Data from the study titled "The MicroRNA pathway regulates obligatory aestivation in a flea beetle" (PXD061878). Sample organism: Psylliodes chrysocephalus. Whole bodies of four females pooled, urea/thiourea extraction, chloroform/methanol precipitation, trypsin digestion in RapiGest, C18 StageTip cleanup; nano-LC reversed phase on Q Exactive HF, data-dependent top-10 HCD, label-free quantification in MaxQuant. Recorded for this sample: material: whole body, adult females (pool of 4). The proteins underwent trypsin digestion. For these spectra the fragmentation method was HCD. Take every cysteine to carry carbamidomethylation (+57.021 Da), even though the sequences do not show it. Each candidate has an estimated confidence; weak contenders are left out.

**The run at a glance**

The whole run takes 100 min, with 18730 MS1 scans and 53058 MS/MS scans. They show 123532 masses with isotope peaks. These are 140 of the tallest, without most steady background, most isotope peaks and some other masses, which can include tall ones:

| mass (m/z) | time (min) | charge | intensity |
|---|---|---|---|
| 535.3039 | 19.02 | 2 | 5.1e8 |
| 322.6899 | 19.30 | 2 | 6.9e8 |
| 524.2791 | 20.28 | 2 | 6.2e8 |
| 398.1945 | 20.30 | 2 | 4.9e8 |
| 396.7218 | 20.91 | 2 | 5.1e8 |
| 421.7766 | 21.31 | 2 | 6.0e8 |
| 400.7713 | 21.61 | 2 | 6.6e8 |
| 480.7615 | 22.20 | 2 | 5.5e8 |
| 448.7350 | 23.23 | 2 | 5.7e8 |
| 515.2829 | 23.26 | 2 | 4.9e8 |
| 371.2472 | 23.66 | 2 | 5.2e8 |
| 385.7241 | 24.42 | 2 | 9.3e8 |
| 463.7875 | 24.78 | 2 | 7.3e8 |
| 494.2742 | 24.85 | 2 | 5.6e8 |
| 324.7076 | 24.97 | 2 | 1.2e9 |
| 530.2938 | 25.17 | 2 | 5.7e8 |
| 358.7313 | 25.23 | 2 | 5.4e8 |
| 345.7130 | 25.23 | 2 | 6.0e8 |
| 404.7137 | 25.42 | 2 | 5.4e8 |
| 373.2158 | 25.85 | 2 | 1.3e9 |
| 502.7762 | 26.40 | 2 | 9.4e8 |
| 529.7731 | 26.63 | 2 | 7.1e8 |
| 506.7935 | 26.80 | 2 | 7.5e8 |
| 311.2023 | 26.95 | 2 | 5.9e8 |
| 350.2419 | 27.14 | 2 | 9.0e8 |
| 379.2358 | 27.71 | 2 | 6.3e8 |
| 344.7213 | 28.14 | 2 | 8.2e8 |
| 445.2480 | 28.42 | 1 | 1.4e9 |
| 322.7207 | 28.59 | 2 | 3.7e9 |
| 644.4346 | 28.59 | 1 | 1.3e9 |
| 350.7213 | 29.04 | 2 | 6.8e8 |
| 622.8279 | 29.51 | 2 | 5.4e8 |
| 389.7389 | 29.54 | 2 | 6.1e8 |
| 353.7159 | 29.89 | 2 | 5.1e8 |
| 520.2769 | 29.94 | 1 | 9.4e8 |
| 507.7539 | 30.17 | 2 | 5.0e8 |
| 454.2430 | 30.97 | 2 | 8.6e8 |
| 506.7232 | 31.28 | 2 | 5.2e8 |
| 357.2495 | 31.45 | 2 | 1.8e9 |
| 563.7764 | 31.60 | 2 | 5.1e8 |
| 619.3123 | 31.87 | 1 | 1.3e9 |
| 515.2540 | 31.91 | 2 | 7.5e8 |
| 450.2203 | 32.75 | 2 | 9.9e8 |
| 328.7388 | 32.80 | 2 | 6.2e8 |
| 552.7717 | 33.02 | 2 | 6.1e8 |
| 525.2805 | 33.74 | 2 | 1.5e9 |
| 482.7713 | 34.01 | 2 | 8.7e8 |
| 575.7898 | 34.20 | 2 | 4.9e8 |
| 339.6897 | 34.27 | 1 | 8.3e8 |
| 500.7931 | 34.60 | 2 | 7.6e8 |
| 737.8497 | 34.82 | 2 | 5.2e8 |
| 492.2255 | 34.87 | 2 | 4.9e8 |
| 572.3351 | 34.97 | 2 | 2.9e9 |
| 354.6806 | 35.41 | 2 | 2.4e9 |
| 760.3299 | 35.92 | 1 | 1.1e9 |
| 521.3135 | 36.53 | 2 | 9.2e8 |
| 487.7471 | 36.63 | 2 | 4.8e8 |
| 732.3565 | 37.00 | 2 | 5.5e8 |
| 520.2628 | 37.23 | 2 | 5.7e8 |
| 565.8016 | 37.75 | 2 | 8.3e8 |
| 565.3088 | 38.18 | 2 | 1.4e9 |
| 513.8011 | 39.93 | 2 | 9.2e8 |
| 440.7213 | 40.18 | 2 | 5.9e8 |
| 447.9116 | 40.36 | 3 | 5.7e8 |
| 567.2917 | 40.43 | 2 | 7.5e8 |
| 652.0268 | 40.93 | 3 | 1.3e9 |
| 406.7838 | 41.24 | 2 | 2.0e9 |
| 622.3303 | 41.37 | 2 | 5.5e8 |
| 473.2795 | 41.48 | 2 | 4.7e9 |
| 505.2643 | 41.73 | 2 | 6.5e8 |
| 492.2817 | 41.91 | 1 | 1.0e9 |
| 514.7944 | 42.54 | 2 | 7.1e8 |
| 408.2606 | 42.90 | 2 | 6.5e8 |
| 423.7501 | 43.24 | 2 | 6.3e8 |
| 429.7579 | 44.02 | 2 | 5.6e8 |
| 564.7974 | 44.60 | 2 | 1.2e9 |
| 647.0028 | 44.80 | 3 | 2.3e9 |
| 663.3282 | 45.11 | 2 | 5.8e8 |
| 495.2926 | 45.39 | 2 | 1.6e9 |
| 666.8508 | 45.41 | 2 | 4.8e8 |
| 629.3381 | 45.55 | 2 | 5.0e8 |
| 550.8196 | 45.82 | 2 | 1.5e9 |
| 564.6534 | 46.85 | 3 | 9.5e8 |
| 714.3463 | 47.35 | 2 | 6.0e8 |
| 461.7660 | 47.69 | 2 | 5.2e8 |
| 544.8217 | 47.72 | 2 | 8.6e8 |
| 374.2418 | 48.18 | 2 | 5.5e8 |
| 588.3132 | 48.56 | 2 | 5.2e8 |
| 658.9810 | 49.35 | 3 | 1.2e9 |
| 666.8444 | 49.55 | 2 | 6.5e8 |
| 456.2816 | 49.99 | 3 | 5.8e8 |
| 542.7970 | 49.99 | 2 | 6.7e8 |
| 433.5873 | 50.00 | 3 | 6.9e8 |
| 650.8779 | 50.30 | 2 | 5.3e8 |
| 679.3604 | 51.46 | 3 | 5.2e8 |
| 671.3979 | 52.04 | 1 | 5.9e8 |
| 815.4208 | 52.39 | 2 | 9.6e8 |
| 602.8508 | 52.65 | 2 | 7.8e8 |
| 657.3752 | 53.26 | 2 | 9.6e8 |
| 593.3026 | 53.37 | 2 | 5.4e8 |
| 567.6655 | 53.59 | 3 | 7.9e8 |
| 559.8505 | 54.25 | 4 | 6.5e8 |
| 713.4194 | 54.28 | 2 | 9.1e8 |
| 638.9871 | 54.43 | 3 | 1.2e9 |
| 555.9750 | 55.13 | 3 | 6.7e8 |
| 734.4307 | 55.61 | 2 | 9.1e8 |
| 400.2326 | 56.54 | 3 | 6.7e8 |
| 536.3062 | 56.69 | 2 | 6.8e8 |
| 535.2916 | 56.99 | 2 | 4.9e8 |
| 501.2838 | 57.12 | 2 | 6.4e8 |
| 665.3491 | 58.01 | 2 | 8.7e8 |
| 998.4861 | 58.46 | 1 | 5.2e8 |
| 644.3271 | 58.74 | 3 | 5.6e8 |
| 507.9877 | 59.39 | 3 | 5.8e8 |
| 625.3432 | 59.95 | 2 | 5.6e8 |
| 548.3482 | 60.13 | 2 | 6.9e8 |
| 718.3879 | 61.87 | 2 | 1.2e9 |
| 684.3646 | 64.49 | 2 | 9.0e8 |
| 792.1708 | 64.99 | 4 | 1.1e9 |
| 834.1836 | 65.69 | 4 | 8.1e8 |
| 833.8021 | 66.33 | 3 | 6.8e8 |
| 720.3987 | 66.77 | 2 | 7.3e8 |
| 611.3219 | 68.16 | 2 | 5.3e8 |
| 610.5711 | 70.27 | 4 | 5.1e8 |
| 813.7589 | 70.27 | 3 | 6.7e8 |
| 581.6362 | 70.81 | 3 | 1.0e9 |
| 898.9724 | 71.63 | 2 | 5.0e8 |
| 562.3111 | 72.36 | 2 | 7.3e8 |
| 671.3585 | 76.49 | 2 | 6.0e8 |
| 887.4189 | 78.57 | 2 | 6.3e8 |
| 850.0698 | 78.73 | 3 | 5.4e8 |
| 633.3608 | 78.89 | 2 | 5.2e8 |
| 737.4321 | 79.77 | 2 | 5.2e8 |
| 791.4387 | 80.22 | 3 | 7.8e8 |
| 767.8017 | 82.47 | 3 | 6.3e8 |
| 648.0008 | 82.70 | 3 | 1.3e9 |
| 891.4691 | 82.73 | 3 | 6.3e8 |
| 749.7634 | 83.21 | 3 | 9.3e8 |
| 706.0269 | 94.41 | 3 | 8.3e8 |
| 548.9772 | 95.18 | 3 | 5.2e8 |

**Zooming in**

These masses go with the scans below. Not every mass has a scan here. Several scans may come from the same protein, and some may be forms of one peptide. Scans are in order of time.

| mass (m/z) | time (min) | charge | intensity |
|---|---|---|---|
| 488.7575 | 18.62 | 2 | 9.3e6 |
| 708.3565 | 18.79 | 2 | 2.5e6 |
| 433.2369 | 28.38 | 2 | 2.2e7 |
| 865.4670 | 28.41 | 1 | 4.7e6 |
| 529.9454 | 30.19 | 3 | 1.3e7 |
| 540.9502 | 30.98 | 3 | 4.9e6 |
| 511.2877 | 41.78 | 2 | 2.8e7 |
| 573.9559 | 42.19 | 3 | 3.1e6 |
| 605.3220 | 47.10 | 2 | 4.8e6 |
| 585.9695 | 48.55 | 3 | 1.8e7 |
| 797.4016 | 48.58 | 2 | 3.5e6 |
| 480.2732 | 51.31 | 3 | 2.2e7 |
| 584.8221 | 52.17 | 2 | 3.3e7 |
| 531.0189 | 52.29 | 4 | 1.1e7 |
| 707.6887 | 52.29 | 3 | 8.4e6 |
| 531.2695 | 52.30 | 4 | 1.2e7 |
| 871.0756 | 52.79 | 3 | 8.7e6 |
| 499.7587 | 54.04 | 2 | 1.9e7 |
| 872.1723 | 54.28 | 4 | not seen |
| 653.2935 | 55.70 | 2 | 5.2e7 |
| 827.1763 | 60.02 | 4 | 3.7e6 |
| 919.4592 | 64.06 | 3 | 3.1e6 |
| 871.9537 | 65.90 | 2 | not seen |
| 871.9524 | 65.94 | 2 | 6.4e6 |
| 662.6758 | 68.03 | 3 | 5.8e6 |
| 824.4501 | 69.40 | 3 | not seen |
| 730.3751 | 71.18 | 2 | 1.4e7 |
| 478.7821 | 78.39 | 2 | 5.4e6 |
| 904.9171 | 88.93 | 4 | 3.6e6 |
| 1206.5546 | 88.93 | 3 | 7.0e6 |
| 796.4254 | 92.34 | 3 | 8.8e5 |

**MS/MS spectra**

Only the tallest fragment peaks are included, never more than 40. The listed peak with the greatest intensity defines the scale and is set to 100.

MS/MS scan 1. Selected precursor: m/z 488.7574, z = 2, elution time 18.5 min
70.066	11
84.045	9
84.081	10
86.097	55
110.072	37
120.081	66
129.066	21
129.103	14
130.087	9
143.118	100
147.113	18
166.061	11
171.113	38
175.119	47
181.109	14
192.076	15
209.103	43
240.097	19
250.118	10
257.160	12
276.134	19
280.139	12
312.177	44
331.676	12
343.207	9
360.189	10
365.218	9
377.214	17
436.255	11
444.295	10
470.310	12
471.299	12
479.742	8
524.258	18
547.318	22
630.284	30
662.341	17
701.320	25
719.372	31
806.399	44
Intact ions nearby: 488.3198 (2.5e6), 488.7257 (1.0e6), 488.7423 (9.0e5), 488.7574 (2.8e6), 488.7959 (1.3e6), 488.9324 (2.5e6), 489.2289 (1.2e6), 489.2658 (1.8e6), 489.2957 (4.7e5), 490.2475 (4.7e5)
Plausible peptides: {"GISGDGITTR": "99%"}
From: Cellulase (PSYICH_LOCUS12402, A0A9P0CYL9)
Peak identities: a2 = 143.118; imm L/I = 86.097; y1 = 175.119; y8 = 806.399; b2 = 171.113; y7 = 719.372; y5 = 547.318; y6 = 662.341; y3 = 377.214; y6^2 = 331.676; y7^2 = 360.189

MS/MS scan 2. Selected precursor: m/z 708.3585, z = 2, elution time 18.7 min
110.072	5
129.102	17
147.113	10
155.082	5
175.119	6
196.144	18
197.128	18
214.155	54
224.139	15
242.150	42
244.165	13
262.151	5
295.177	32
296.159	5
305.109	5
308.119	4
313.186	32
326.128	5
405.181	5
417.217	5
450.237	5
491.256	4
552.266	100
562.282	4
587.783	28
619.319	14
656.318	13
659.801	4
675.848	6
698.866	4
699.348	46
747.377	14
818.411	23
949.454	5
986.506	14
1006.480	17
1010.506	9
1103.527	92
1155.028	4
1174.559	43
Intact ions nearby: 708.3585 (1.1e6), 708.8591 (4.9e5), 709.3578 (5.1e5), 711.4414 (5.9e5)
Plausible peptides: {"QIAPGMAQQTQSR": "99%"}
From: Uncharacterized protein (PSYICH_LOCUS5357, A0A9P0GCF9)
Peak identities: y10^2 = 552.266; y10 = 1103.527; a2 = 214.155; prec-H2O^2 = 699.348; y11 = 1174.559; b2 = 242.150; b3 = 313.186; b3-H2O = 295.177; y11^2 = 587.783; y7 = 818.411; y9 = 1006.480; b2-H2O = 224.139; y6 = 747.377; y5 = 619.319; y1 = 175.119; b5-NH3 = 450.237; y2 = 262.151; b3-NH3 = 296.159; y8 = 949.454; internal-PG = 155.082; y4 = 491.256

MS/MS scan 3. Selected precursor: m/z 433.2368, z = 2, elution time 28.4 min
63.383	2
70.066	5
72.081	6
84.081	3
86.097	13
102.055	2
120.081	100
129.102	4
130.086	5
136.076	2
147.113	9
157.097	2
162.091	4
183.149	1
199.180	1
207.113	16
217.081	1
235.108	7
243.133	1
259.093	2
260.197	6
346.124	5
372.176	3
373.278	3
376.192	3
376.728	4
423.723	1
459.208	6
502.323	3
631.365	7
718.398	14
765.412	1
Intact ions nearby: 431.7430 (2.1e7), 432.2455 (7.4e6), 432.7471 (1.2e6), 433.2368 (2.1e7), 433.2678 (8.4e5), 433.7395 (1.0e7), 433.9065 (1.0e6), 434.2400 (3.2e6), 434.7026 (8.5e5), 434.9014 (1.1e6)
Plausible peptides: {"FSEELIK": "99%"}
From: Amine oxidase domain-containing protein (PSYICH_LOCUS12504, A0A9P0D8A2)
Peak identities: imm F = 120.081; a2 = 207.113; y6 = 718.398; imm L/I = 86.097; y1 = 147.113; b2 = 235.108; y5 = 631.365; internal-SEEL = 459.208; y2 = 260.197; y1-NH3 = 130.086; internal-SEE = 346.124; y1-H2O = 129.102; imm K-NH3 = 84.081; internal-EEL = 372.176; y4 = 502.323; y3 = 373.278; imm E = 102.055; internal-EE = 259.093; internal-SE = 217.081; internal-EL = 243.133

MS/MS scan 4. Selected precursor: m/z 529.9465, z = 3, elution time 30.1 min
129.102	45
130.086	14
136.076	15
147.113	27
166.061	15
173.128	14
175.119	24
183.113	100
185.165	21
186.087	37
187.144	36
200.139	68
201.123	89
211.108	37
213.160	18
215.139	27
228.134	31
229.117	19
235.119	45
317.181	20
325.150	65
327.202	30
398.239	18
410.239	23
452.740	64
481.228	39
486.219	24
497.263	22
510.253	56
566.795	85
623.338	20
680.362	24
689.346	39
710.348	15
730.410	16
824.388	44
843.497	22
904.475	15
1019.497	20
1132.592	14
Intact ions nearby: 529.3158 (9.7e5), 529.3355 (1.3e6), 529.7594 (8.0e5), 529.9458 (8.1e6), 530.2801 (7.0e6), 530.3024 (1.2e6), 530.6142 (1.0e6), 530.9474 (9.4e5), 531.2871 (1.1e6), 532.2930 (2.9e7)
Plausible peptides: {"NLIDVESKEERQK": "65%"}
From: THAP-type domain-containing protein (PSYICH_LOCUS12622, A0A9P0GIR9), if the peptide is right
Peak identities: y9^2 = 566.795; a2 = 200.139; y7^2 = 452.740; y1-H2O = 129.102; y5 = 689.346; b2-NH3 = 211.108; b2 = 228.134; y1 = 147.113; y7 = 904.475; y9 = 1132.592; y1-NH3 = 130.086

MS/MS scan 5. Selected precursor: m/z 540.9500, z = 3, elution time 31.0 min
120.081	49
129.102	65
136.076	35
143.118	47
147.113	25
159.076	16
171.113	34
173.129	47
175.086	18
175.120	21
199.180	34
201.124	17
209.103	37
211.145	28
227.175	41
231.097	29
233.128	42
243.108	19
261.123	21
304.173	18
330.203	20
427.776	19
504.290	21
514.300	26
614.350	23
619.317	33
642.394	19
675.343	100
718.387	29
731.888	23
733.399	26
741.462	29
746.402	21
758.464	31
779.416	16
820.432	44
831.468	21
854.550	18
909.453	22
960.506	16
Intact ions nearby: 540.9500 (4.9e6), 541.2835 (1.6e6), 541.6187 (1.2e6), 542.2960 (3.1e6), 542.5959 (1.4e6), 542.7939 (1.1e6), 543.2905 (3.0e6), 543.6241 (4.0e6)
Plausible peptides: {"ASIGGQFELVDSNRK": "99%"}
From: Uncharacterized protein (PSYICH_LOCUS3955, A0A9P0G981)
Peak identities: y12^2 = 675.343; y1-H2O = 129.102; imm F = 120.081; y5 = 619.317; y6 = 718.387; y1 = 147.113; y13^2 = 731.888; y4 = 504.290; y7 = 831.468; internal-GGQ = 243.108; b2 = 159.076; y8 = 960.506

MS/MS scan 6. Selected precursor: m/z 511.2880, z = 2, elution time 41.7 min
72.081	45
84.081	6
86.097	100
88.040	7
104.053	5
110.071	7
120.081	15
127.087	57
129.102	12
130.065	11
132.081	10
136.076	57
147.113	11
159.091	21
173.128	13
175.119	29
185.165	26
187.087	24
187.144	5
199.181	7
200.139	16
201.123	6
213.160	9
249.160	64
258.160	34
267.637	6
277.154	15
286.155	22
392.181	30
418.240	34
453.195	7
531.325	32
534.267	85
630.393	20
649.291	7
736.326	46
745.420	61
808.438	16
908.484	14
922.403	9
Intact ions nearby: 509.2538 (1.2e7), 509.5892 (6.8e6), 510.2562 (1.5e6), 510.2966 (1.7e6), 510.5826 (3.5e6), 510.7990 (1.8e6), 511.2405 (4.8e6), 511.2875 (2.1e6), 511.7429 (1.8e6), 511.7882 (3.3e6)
Plausible peptides: {"LYDVLGVSR": "99%"}
From: Uncharacterized protein (PSYICH_LOCUS5357, A0A9P0GCF9)
Peak identities: imm L/I = 86.097; a2 = 249.160; y7 = 745.420; imm Y = 136.076; imm V = 72.081; y4 = 418.240; y5 = 531.325; b3 = 392.181; y1 = 175.119; internal-VL-CO = 185.165; y6 = 630.393; b2 = 277.154; y8 = 908.484; internal-VL = 213.160; imm D = 88.040

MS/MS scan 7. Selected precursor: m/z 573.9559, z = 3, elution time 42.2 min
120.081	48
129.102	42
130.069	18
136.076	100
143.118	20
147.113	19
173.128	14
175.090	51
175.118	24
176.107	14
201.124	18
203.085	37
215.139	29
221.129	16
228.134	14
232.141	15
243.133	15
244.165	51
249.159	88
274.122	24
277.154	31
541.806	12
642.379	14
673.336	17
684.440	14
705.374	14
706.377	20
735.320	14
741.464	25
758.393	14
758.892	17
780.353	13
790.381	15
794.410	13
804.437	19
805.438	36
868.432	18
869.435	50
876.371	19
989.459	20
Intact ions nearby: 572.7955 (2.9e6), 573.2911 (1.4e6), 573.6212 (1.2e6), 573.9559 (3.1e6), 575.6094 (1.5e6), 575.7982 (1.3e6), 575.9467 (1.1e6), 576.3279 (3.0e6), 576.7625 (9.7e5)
Plausible peptides: {"MAAVIDKLDAADEMPK as its M+2 isotope": "90%"}
From: Uncharacterized protein (PSYICH_LOCUS3955, A0A9P0G981)
Peak identities: a2 = 175.090; y2 = 244.165; y1-H2O = 129.102; b2 = 203.085; b3 = 274.122; y9 = 989.459; y1 = 147.113; y8 = 876.371; y14^2 M+1 = 758.892; y12^2 = 673.336; y14^2 = 758.393

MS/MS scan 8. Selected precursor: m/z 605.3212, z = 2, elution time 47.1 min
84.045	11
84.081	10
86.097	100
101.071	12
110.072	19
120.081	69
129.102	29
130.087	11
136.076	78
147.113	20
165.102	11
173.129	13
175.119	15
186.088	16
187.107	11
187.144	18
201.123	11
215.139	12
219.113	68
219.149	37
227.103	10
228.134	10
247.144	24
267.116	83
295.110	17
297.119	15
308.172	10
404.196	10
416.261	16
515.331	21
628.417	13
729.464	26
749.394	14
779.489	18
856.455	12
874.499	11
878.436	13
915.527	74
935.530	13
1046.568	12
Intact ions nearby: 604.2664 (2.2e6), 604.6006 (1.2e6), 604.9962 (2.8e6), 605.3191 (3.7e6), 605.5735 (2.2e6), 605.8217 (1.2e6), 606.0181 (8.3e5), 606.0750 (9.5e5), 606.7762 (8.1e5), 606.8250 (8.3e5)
Plausible peptides: {"YMGETLVALGR": "99%"}
From: Tetratricopeptide repeat protein 14 homolog (PSYICH_LOCUS7492, A0A9P0CM24)
Peak identities: imm L/I = 86.097; a2 = 267.116; imm Y = 136.076; y9 = 915.527; y7 = 729.464; y5 = 515.331; internal-TL-CO = 187.144; b2 = 295.110; y4 = 416.261; y1 = 175.119; y6 = 628.417; y10 = 1046.568; internal-TL = 215.139; imm E-H2O = 84.045

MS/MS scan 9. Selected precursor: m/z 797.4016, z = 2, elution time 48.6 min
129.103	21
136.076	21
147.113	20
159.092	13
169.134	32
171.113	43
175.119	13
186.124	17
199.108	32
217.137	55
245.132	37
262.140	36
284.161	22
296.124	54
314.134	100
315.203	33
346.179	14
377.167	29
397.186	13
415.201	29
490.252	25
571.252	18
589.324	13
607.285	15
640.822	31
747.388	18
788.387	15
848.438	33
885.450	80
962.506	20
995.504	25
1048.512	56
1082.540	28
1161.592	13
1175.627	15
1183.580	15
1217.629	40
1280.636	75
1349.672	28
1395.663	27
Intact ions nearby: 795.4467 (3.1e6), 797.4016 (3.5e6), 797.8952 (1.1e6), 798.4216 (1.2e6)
Plausible peptides: {"IMTSIYPNMVEPAK": "99%"}
From: Amine oxidase domain-containing protein (PSYICH_LOCUS12504, A0A9P0D8A2)
Peak identities: y8 = 885.450; y9 = 1048.512; a2 = 217.137; b2 = 245.132; y3 = 315.203; b4-H2O = 415.201; y12 = 1349.672; imm Y = 136.076; y1-H2O = 129.103; y1 = 147.113; internal-PNMVE = 571.252; y7 = 788.387; b3 = 346.179; y10 = 1161.592

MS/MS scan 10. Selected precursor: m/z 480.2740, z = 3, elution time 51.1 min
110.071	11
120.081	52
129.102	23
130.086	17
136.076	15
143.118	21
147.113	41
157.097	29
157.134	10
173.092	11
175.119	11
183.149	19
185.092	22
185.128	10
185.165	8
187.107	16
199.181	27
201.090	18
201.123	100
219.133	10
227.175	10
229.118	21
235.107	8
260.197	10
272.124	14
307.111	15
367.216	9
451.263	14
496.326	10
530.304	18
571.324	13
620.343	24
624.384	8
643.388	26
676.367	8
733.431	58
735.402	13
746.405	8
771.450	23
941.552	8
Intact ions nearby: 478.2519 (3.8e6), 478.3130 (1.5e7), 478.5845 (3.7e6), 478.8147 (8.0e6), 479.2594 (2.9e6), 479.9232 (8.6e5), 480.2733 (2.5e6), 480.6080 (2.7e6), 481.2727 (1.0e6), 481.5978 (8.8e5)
Plausible peptides: {"SPIAEAVFQHLVK": "99%"}
From: Low molecular weight phosphotyrosine protein phosphatase (PSYICH_LOCUS10120, A0A9P0D163)
Peak identities: imm F = 120.081; y1 = 147.113; a2 = 157.097; y1-H2O = 129.102; y6 = 771.450; b2 = 185.092; y1-NH3 = 130.086; y12^3 = 451.263; internal-AEA = 272.124; y10^2 = 571.324; imm H = 110.071; y4 = 496.326; y8 = 941.552; y5 = 624.384

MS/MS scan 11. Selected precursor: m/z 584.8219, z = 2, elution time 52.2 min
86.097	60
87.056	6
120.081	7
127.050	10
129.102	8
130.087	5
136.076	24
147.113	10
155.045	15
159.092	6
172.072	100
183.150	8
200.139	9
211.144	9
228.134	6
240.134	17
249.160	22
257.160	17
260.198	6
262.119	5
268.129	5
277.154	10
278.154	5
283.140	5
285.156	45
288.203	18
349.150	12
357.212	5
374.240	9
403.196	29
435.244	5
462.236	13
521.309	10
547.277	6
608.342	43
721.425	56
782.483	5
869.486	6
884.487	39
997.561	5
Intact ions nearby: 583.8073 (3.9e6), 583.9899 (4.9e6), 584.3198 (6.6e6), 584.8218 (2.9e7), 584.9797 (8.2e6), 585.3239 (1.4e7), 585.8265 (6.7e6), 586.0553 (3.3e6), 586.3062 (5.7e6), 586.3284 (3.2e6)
Plausible peptides: {"GNLYISFNIK": "99%"}
From: Uncharacterized protein (PSYICH_LOCUS5357, A0A9P0GCF9)
Peak identities: b2 = 172.072; imm L/I = 86.097; y6 = 721.425; b3 = 285.156; y5 = 608.342; y7 = 884.487; imm Y = 136.076; internal-LY-CO = 249.160; a3 = 257.160; b2-NH3 = 155.045; internal-ISFN = 462.236; internal-SFN = 349.150; internal-LY = 277.154; y1 = 147.113; y4 = 521.309; y3 = 374.240; internal-NL-CO = 200.139; y1-H2O = 129.102; imm F = 120.081; y2 = 260.198; imm N = 87.056; internal-NL = 228.134; internal-FN = 262.119; y1-NH3 = 130.087; y3-NH3 = 357.212; b3-NH3 = 268.129

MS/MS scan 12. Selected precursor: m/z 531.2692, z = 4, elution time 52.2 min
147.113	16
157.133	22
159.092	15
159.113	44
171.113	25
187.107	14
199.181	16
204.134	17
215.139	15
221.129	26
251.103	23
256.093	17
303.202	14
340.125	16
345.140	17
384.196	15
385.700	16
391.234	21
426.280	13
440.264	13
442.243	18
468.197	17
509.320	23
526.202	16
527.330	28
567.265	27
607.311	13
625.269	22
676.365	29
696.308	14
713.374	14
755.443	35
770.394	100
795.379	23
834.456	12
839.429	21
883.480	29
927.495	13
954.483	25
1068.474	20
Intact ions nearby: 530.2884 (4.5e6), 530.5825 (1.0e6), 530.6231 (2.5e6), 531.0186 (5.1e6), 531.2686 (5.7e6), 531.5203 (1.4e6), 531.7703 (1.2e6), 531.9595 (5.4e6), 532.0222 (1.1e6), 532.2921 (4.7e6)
Plausible peptides: {"GISDHWVVDSAAIGSWHVGK as its M+1 isotope": "99%"}
From: Low molecular weight phosphotyrosine protein phosphatase (PSYICH_LOCUS10120, A0A9P0D163)
Peak identities: y7 = 770.394; y8 = 883.480; b2 = 171.113; b7 = 795.379; y8^2 = 442.243; internal-DSAA = 345.140; y2 = 204.134; internal-GSWH = 468.197; y7^2 = 385.700; internal-SDH = 340.125; y1 = 147.113; internal-SDHW = 526.202; imm W = 159.092; y3 = 303.202; y6 = 713.374; b6 = 696.308; y2-NH3 = 187.107; y4 = 440.264

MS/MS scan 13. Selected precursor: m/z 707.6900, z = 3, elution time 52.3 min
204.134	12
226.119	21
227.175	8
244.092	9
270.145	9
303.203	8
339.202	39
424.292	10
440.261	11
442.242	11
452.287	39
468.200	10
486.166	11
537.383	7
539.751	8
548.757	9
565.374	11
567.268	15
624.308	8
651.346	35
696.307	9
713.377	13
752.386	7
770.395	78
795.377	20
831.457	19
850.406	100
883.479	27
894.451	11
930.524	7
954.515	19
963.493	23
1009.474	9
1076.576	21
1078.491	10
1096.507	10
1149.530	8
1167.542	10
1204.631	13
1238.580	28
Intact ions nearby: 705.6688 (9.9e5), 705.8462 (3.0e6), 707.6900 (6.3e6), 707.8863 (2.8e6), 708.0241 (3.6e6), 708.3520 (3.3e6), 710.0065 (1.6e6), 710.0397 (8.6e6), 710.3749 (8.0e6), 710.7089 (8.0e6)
Plausible peptides: {"GISDHWVVDSAAIGSWHVGK": "99%"}
From: Low molecular weight phosphotyrosine protein phosphatase (PSYICH_LOCUS10120, A0A9P0D163)
Peak identities: y7 = 770.395; b12 = 1238.580; y8 = 883.479; b7 = 795.377; y9 = 954.515; y6 = 713.377; y2 = 204.134; y8^2 = 442.242; b8 = 894.451; y4 = 440.261; b11 = 1167.542; internal-GSWH = 468.200; b10 = 1096.507; b10-H2O = 1078.491; b9 = 1009.474; b10^2 = 548.757; b6 = 696.307; b11-H2O = 1149.530; b10-H2O^2 = 539.751; y3 = 303.203; y7-H2O = 752.386

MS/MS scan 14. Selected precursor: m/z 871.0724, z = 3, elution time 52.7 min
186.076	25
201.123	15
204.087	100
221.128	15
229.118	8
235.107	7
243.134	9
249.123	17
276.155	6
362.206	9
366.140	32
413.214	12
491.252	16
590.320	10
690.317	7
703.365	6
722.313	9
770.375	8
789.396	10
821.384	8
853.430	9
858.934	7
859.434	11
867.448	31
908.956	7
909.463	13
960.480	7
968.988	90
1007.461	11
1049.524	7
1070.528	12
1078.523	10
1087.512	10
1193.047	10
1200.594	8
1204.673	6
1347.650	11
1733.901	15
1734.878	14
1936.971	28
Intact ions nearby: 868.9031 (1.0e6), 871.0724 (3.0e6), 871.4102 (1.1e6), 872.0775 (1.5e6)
Plausible peptides: {"TFLEVFLNNSGVHEK carrying about 876 Da of N-glycan of unsettled composition, taking the precursor as the M+1 isotope peak": "90%"}
From: Amine oxidase domain-containing protein (PSYICH_LOCUS12504, A0A9P0D8A2)
Peak identities: ox HexNAc = 204.087; Y1^2 = 968.988; ox HexHexNAc = 366.140; Y0^2 = 867.448; Y1 = 1936.971; ox HexNAc-H2O = 186.076; b2 = 249.123; b4 = 491.252; Y0 = 1733.901; a2 = 221.128; internal-EV-CO = 201.123; y3 = 413.214; Y2^2 = 1070.528; b5 = 590.320; b3 = 362.206; internal-LE = 243.134; internal-EV = 229.118; y7 = 770.375; y2 = 276.155

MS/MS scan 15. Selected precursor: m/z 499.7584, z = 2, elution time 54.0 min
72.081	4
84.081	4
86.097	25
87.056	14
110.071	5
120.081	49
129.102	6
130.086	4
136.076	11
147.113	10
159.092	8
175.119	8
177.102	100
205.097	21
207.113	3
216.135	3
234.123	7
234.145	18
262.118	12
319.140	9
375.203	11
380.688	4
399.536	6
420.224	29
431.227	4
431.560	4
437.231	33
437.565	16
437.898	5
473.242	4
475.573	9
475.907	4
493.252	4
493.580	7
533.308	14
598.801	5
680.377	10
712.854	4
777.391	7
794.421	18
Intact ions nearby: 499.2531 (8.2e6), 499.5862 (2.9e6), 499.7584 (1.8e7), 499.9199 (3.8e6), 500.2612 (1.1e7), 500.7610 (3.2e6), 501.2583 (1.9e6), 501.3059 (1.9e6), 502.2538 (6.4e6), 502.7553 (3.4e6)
Plausible peptides: {"GFNFIWSK": "99%"}
From: Amine oxidase domain-containing protein (PSYICH_LOCUS12504, A0A9P0D8A2)
Peak identities: a2 = 177.102; imm F = 120.081; y3 = 420.224; imm L/I = 86.097; b2 = 205.097; y2 = 234.145; y6 = 794.421; y4 = 533.308; imm N = 87.056; internal-FN = 262.118; internal-NFI = 375.203; y5 = 680.377; y1 = 147.113; b3 = 319.140; imm W = 159.092; y6-NH3 = 777.391; internal-FN-CO = 234.123; y1-H2O = 129.102; y1-NH3 = 130.086; imm K-NH3 = 84.081; y2-H2O = 216.135

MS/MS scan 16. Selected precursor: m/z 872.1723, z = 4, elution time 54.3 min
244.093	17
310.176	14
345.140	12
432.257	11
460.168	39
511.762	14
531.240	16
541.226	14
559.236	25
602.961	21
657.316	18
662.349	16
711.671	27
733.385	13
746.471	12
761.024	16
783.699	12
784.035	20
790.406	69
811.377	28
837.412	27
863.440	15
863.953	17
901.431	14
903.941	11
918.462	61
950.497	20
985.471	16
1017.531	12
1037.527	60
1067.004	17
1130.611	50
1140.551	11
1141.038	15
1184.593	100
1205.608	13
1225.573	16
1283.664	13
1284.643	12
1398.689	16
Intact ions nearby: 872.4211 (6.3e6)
Plausible peptides: {"NVDGRPFVHFAGEATHAYYFSTVQGATESGLR as its M+1 isotope": "90%"}
From: Amine oxidase domain-containing protein (PSYICH_LOCUS12504, A0A9P0D8A2)
Peak identities: y8 = 790.406; y9 = 918.462; b19^3 = 711.671; b17^3 = 602.961; b18^3 = 657.316; b19^2 = 1067.004; y6 = 662.349; b22-H2O^2 = 1225.573; b18^2 = 985.471; b9^2 = 511.762; y9-NH3 = 901.431; y12 = 1205.608; y7 = 733.385; y10 = 1017.531; b17^2 = 903.941; y4 = 432.257

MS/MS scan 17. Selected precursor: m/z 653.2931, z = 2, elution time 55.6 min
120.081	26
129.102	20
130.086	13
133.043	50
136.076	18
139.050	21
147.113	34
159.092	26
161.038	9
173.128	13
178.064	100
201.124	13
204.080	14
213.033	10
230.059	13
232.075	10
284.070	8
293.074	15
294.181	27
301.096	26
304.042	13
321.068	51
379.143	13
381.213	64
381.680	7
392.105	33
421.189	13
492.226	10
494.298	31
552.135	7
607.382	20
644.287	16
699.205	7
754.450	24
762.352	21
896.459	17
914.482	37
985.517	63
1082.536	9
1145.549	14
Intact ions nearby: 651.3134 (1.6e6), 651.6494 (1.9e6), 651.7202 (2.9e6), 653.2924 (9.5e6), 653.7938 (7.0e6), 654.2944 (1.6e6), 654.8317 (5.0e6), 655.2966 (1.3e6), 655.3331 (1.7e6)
Plausible peptides: {"CCACFLLSFK": "99%"}
From: Cellulase (PSYICH_LOCUS12402, A0A9P0CYL9)
Peak identities: y3 = 381.213; y8 = 985.517; b2 = 321.068; a1 = 133.043; y7 = 914.482; y1 = 147.113; b3 = 392.105; y4 = 494.298; y2 = 294.181; imm F = 120.081; y6 = 754.450; y5 = 607.382; y1-H2O = 129.102; prec-H2O^2 = 644.287; a2 = 293.074; internal-CA-CO = 204.080; y9 = 1145.549; internal-LS-CO = 173.128; y1-NH3 = 130.086; internal-LS = 201.124; internal-ACF = 379.143; internal-CFL = 421.189; internal-ACFL = 492.226; internal-CA = 232.075; b5 = 699.205; b4 = 552.135

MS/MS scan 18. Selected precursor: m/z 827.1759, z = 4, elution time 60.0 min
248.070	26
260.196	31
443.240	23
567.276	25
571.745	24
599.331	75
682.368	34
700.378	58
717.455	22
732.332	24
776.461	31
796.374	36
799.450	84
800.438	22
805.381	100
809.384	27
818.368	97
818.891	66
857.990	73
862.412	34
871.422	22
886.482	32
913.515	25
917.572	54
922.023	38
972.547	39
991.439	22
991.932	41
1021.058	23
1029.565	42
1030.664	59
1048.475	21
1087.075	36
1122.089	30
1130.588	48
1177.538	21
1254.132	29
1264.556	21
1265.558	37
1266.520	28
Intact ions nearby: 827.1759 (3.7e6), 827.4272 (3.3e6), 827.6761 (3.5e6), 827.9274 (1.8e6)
Plausible peptides: {"KWQGVTVSCSDNTQYVADHVIVTTSLGVLK": "99%"}
From: Amine oxidase domain-containing protein (PSYICH_LOCUS12504, A0A9P0D8A2)
Peak identities: b7 = 799.450; b5 = 599.331; y16^2 = 857.990; y10 = 1030.664; b6 = 700.378; y9 = 917.572; y21^2 = 1130.588; y19^2 = 1029.565; y18^2 = 972.547; y17^2 = 922.023; y20^2 = 1087.075; b14^2 = 796.374; b6-H2O = 682.368; b8 = 886.482; y15^2 = 776.461; y2 = 260.196; y21-NH3^2 = 1122.089; y23^2 = 1254.132; internal-SC = 248.070; y17-NH3^2 = 913.515; b10^2 = 567.276; b13^2 = 732.332; b3 = 443.240; y19-NH3^2 = 1021.058; y7 = 717.455

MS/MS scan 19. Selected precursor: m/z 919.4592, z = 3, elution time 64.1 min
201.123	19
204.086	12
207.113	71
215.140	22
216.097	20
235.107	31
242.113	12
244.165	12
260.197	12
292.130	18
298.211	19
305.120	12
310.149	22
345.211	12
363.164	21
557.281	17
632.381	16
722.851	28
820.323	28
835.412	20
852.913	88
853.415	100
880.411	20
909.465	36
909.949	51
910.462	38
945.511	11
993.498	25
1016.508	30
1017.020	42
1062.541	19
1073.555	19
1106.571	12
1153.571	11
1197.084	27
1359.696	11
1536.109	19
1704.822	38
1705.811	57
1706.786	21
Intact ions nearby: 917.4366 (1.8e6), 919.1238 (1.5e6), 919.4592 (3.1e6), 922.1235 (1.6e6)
Plausible peptides: {"AYQSCLTIIPYHEEAQN(deam)SLEFLK as its M+1 isotope": "60%", "AYQSCLTIIPYHEEAQ(deam)NSLEFLK as its M+1 isotope": "25%", "AYQSCLTIIPYHEEAQNSLEFLK as its M+2 isotope": "5%"}
From: Tetratricopeptide repeat protein 14 homolog (PSYICH_LOCUS7492, A0A9P0CM24)
Peak identities (top candidate): b14^2 = 853.415; a2 = 207.113; b14 = 1705.811; y15^2 = 909.949; y17^2 = 1017.020; b2 = 235.107; y20^2 = 1197.084; internal-LT = 215.140; b3 = 363.164; b15-NH3^2 = 880.411; internal-QS = 216.097; y18^2 = 1073.555; internal-SL = 201.123; internal-YQ = 292.130; y2 = 260.197; y19^2 = 1153.571

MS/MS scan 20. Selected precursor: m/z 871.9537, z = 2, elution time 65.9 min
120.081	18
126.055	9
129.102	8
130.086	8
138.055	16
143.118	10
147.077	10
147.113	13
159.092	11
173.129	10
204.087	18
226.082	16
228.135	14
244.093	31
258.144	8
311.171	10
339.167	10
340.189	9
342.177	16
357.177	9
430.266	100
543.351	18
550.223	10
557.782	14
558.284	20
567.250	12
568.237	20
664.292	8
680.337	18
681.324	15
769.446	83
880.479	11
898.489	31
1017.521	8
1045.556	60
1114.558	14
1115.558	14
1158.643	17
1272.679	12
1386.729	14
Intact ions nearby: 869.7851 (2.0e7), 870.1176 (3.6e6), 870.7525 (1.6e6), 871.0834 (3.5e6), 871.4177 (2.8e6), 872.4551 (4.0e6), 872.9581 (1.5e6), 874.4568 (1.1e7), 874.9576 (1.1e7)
Plausible peptides: {"ENLNNLFEPELPSVK": "99%"}
From: Amine oxidase domain-containing protein (PSYICH_LOCUS12504, A0A9P0D8A2)
Peak identities: y4 = 430.266; y7 = 769.446; y9 = 1045.556; y8 = 898.489; b2 = 244.093; b5-NH3 = 568.237; imm F = 120.081; b6-H2O = 680.337; y5 = 543.351; y10 = 1158.643; internal-NLN = 342.177; b2-H2O = 226.082; b6-NH3 = 681.324; internal-NL = 228.135; y12 = 1386.729; y1 = 147.113; y11 = 1272.679; b5-H2O = 567.250; y8-H2O = 880.479; b3-H2O = 339.167; b3 = 357.177; internal-PEL = 340.189; y1-H2O = 129.102; y1-NH3 = 130.086

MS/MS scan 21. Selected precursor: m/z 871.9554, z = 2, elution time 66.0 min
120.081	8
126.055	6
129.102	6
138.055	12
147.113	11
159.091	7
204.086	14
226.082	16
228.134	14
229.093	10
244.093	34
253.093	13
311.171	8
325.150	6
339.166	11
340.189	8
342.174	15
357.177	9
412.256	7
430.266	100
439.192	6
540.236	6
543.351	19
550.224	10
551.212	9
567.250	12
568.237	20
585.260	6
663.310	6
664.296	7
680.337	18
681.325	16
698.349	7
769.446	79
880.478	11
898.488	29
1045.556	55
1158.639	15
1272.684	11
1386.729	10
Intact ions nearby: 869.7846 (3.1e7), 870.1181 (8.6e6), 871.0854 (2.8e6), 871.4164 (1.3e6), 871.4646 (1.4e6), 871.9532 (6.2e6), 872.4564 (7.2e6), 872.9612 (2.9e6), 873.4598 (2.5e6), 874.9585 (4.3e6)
Same precursor as scan 20 and at about the same time. Recurring here: scan 20's y4, y5, y7, y8, y9, y10, y11 and y12.
Plausible peptides: {"ENLNNLFEPELPSVK": "99%"}
From: Amine oxidase domain-containing protein (PSYICH_LOCUS12504, A0A9P0D8A2)
Peak identities: y4 = 430.266; y7 = 769.446; y9 = 1045.556; b2 = 244.093; y8 = 898.488; b5-NH3 = 568.237; y5 = 543.351; b6-H2O = 680.337; b2-H2O = 226.082; b6-NH3 = 681.325; y10 = 1158.639; internal-NLN = 342.174; internal-NL = 228.134; b5-H2O = 567.250; b3-H2O = 339.166; y1 = 147.113; y11 = 1272.684; y8-H2O = 880.478; internal-NN = 229.093; y12 = 1386.729; b3 = 357.177; internal-PEL = 340.189; imm F = 120.081; y4-H2O = 412.256; b6 = 698.349; y1-H2O = 129.102; b5 = 585.260

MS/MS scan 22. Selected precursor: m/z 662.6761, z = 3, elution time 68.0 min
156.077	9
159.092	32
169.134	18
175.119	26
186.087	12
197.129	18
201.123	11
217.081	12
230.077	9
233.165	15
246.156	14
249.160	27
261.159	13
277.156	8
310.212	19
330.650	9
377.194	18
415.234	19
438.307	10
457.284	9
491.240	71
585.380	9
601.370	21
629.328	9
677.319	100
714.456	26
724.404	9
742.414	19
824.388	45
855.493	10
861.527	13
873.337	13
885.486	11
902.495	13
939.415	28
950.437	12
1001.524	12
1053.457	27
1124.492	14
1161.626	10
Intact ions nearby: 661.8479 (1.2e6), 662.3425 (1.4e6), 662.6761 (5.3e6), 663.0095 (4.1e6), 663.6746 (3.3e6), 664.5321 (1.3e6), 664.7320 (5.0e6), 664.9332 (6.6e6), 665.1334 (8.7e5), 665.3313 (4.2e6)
Plausible peptides: {"LYKPVLFANDFWNMAR as its M+1 isotope": "99%"}
From: Cleft lip and palate associated transmembrane protein (PSYICH_LOCUS10890, A0A9P0CX37)
Peak identities: y5 = 677.319; y4 = 491.240; y6 = 824.388; imm W = 159.092; y7 = 939.415; a2 = 249.160; y8 = 1053.457; y1 = 175.119; b6 = 714.456; b5 = 601.370; internal-PVL = 310.212; internal-PV-CO = 169.134; y3 = 377.194; internal-PV = 197.129; internal-LF-CO = 233.165; y2 = 246.156; y9 = 1124.492; internal-LF = 261.159; b7 = 861.527; internal-AN = 186.087; b10 = 1161.626; internal-KPVL = 438.307; internal-ND = 230.077; y5-NH3^2 = 330.650; internal-PVLF = 457.284; b2 = 277.156

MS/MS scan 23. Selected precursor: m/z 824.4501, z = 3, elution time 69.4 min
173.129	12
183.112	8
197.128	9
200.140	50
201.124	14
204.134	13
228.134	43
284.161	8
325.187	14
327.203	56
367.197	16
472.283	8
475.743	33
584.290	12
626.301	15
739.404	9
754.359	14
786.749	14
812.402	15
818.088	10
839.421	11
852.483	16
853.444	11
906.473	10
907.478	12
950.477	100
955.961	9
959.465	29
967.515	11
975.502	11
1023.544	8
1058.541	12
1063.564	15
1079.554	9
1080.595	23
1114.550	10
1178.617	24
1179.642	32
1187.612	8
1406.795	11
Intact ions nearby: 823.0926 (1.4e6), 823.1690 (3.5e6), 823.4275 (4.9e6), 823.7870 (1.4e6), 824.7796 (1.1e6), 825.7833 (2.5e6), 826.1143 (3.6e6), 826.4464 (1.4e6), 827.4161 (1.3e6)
Plausible peptides: {"IPSQGTLYLTATHLIFNEPEVK": "35%", "FVKPVIPGETLKVDMWREGNR": "10%"}
From: RNA-binding protein 42 (PSYICH_LOCUS312, A0A9P0G6H3), if the peptide is right
Peak identities (top candidate): y21^2 = 1179.642; y21^3 = 786.749; y5-NH3 = 584.290; y8 = 975.502; y4 = 472.283; y18^2 = 1023.544

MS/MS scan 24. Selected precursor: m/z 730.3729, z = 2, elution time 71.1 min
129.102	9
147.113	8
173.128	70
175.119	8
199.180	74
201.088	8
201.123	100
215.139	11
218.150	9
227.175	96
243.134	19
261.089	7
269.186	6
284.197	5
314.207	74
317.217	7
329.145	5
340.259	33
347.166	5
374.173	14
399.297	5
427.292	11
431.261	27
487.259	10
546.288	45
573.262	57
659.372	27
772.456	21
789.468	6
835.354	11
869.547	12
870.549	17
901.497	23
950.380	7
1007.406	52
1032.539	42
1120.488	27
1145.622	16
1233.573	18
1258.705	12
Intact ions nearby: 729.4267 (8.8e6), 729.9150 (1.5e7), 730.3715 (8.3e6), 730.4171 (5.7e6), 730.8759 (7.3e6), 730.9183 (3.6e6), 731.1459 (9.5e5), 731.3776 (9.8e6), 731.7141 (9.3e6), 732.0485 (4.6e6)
Plausible peptides: {"ILLLGDFDPEGDR": "99%"}
From: Low molecular weight phosphotyrosine protein phosphatase (PSYICH_LOCUS10120, A0A9P0D163)
Peak identities: b2 = 227.175; a2 = 199.180; y5 = 573.262; y9 = 1007.406; b3 = 340.259; y10 = 1120.488; b7 = 772.456; y11 = 1233.573; y7 = 835.354; y1 = 175.119; y8 = 950.380; y3 = 347.166; internal-LLG = 284.197

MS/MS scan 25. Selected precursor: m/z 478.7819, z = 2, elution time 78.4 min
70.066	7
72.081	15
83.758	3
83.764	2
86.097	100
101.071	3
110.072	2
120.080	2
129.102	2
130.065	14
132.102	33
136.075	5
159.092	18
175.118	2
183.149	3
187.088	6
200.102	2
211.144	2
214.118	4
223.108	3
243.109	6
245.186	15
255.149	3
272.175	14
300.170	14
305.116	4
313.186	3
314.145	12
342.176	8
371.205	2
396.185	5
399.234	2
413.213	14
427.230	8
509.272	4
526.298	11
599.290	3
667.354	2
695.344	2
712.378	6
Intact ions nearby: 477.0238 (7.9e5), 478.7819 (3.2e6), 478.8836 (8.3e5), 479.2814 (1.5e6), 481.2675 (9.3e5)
Plausible peptides: {"LAVFEHIK": "25%"}
From: C2H2-type domain-containing protein (PSYICH_LOCUS15548, A0A9P0D6U1), if the peptide is right
Peak identities: imm L/I = 86.097; imm V = 72.081; y4 = 526.298; y4-NH3 = 509.272; y1-H2O = 129.102; imm F = 120.080; imm H = 110.072

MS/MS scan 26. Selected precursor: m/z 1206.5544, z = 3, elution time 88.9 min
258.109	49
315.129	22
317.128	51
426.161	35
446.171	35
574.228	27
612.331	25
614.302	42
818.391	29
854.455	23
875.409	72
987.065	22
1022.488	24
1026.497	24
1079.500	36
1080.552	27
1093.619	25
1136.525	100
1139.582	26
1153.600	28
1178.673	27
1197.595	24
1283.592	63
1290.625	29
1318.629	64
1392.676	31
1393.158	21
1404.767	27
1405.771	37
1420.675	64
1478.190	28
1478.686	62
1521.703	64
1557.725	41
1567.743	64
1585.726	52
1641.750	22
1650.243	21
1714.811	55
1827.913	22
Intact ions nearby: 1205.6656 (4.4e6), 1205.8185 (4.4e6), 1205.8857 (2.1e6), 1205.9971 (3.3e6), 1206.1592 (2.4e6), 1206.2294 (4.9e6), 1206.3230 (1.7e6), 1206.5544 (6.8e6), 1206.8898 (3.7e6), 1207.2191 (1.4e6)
Plausible peptides: {"GMQEGASDGFGGEDLLSHLFGGGLFGGFGGFGGGGGGPR as its M+2 isotope": "90%"}
From: Uncharacterized protein (PSYICH_LOCUS5357, A0A9P0GCF9)
Peak identities: y14 = 1136.525; y11 = 875.409; y31^2 = 1420.675; y19 = 1567.743; y33^2 = 1521.703; y29^2 = 1318.629; y15 = 1283.592; y32^2 M+1 = 1478.686; y20 = 1714.811; y35^2 = 1585.726; b3 = 317.128; internal-QE = 258.109; y8 = 614.302; y13 = 1079.500; b4 = 446.171; y10 = 818.391; y32^2 = 1478.190; b6 = 574.228; y25^2 = 1139.582; y23^2 = 1026.497; y12 = 1022.488; y21 = 1827.913; y36-NH3^2 = 1641.750; internal-QEG = 315.129; y36^2 = 1650.243

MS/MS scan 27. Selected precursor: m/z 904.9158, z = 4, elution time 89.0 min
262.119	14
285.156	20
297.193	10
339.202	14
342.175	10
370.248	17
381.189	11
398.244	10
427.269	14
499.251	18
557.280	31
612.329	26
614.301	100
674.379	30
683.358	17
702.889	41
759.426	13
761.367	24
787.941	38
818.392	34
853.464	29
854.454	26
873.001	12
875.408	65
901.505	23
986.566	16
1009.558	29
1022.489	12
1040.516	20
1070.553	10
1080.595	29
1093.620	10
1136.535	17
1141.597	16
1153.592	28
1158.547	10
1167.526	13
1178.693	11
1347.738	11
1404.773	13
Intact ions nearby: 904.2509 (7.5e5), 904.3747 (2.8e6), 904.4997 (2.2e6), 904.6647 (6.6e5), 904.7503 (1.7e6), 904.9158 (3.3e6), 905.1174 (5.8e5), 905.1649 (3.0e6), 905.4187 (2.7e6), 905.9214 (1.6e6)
Plausible peptides: {"GMQEGASDGFGGEDLLSHLFGGGLFGGFGGFGGGGGGPR as its M+1 isotope": "60%"}
From: Uncharacterized protein (PSYICH_LOCUS5357, A0A9P0GCF9), if the peptide is right
Peak identities: y8 = 614.301; y11 = 875.408; y10 = 818.392; y7 = 557.280; y9 = 761.367; internal-GGGL = 285.156; y14 = 1136.535; internal-GFG = 262.119; y12 = 1022.489; y9^2 = 381.189

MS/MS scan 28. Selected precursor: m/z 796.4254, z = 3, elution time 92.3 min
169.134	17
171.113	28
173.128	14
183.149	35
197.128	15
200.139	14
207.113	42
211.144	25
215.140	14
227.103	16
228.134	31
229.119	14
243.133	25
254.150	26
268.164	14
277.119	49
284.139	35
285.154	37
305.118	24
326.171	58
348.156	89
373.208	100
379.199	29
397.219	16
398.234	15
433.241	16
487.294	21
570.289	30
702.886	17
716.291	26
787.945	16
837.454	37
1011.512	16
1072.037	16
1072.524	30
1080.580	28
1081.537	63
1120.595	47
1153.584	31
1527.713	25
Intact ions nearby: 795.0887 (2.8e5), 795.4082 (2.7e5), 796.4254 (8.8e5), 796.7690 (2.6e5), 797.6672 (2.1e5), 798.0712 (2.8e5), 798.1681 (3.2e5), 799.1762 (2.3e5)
Plausible peptides: unidentified

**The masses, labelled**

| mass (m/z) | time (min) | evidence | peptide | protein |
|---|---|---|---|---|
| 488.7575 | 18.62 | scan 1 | GISGDGITTR | Cellulase (A0A9P0CYL9) |
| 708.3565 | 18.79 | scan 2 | QIAPGMAQQTQSR | Uncharacterized protein (A0A9P0GCF9) |
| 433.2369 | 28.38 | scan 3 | FSEELIK | Amine oxidase domain-containing protein (A0A9P0D8A2) |
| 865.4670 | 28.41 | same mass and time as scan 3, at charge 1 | FSEELIK | Amine oxidase domain-containing protein (A0A9P0D8A2) |
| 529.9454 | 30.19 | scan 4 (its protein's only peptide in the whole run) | NLIDVESKEERQK (uncertain) | THAP-type domain-containing protein (A0A9P0GIR9), if the peptide is right (rests on one peptide) |
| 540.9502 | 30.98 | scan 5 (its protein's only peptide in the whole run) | ASIGGQFELVDSNRK | Uncharacterized protein (A0A9P0G981) (rests on one peptide) |
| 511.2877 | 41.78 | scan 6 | LYDVLGVSR | Uncharacterized protein (A0A9P0GCF9) |
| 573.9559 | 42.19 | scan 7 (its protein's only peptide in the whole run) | MAAVIDKLDAADEMPK as its M+2 isotope | Uncharacterized protein (A0A9P0G981) (rests on one peptide) |
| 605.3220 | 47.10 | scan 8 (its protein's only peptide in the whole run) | YMGETLVALGR | Tetratricopeptide repeat protein 14 homolog (A0A9P0CM24) (rests on one peptide) |
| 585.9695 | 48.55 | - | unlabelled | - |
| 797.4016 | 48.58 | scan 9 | IMTSIYPNMVEPAK | Amine oxidase domain-containing protein (A0A9P0D8A2) |
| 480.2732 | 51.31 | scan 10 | SPIAEAVFQHLVK | Low molecular weight phosphotyrosine protein phosphatase (A0A9P0D163) |
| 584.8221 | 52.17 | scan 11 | GNLYISFNIK | Uncharacterized protein (A0A9P0GCF9) |
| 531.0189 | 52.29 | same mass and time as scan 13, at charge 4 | GISDHWVVDSAAIGSWHVGK | Low molecular weight phosphotyrosine protein phosphatase (A0A9P0D163) |
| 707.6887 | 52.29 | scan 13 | GISDHWVVDSAAIGSWHVGK | Low molecular weight phosphotyrosine protein phosphatase (A0A9P0D163) |
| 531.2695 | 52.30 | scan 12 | GISDHWVVDSAAIGSWHVGK as its M+1 isotope | Low molecular weight phosphotyrosine protein phosphatase (A0A9P0D163) |
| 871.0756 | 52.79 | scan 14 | TFLEVFLNNSGVHEK plus an N-glycan near 876 Da; its composition is open, taking the precursor as the M+1 isotope peak | Amine oxidase domain-containing protein (A0A9P0D8A2) |
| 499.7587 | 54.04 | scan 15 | GFNFIWSK | Amine oxidase domain-containing protein (A0A9P0D8A2) |
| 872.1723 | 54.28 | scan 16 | NVDGRPFVHFAGEATHAYYFSTVQGATESGLR as its M+1 isotope | Amine oxidase domain-containing protein (A0A9P0D8A2) |
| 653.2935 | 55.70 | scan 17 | CCACFLLSFK | Cellulase (A0A9P0CYL9) |
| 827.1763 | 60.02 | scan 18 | KWQGVTVSCSDNTQYVADHVIVTTSLGVLK | Amine oxidase domain-containing protein (A0A9P0D8A2) |
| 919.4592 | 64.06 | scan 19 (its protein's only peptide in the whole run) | AYQSCLTIIPYHEEAQN(deam)SLEFLK as its M+1 isotope (uncertain) | Tetratricopeptide repeat protein 14 homolog (A0A9P0CM24) (rests on one peptide) |
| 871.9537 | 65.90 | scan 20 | ENLNNLFEPELPSVK | Amine oxidase domain-containing protein (A0A9P0D8A2) |
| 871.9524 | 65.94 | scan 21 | ENLNNLFEPELPSVK | Amine oxidase domain-containing protein (A0A9P0D8A2) |
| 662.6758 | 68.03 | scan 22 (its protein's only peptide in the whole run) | LYKPVLFANDFWNMAR as its M+1 isotope | Cleft lip and palate associated transmembrane protein (A0A9P0CX37) (rests on one peptide) |
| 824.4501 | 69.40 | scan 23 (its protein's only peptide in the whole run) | IPSQGTLYLTATHLIFNEPEVK (only a guess) | RNA-binding protein 42 (A0A9P0G6H3), if the peptide is right (rests on one peptide) |
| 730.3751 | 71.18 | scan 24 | ILLLGDFDPEGDR | Low molecular weight phosphotyrosine protein phosphatase (A0A9P0D163) |
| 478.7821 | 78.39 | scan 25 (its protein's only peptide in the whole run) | LAVFEHIK (only a guess) | C2H2-type domain-containing protein (A0A9P0D6U1), if the peptide is right (rests on one peptide) |
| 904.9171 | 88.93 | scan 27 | GMQEGASDGFGGEDLLSHLFGGGLFGGFGGFGGGGGGPR as its M+1 isotope (uncertain) | Uncharacterized protein (A0A9P0GCF9), if the peptide is right |
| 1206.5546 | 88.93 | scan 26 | GMQEGASDGFGGEDLLSHLFGGGLFGGFGGFGGGGGGPR as its M+2 isotope | Uncharacterized protein (A0A9P0GCF9) |
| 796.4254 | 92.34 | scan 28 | unlabelled | - |

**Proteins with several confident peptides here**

- Scans 1 and 17: 2 peptides of Cellulase (PSYICH_LOCUS12402, A0A9P0CYL9). These scans cover residues 31-40 and 124-133 of its 243 residues.
- Scans 2, 6, 11 and 26: 4 peptides of Uncharacterized protein (PSYICH_LOCUS5357, A0A9P0GCF9). These scans cover residues 6-14, 70-108, 173-185 and 327-336 of its 409 residues. Scan 27 may belong here too.
- Scans 3, 9, 14, 15, 16, 18, 20 and 21: 7 peptides of Amine oxidase domain-containing protein (PSYICH_LOCUS12504, A0A9P0D8A2). These scans cover residues 118-138, 215-229, 246-290, 320-327 and 450-481 of its 491 residues.
- Scans 5 and 7: 2 peptides of Uncharacterized protein (PSYICH_LOCUS3955, A0A9P0G981). These scans cover residues 99-113 and 145-160 of its 270 residues.
- Scans 8 and 19: 2 peptides of Tetratricopeptide repeat protein 14 homolog (PSYICH_LOCUS7492, A0A9P0CM24). These scans cover residues 375-385 and 399-421 of its 1176 residues.
- Scans 10, 12, 13 and 24: 3 peptides of Low molecular weight phosphotyrosine protein phosphatase (PSYICH_LOCUS10120, A0A9P0D163). These scans cover residues 16-28, 31-50 and 108-120 of its 153 residues.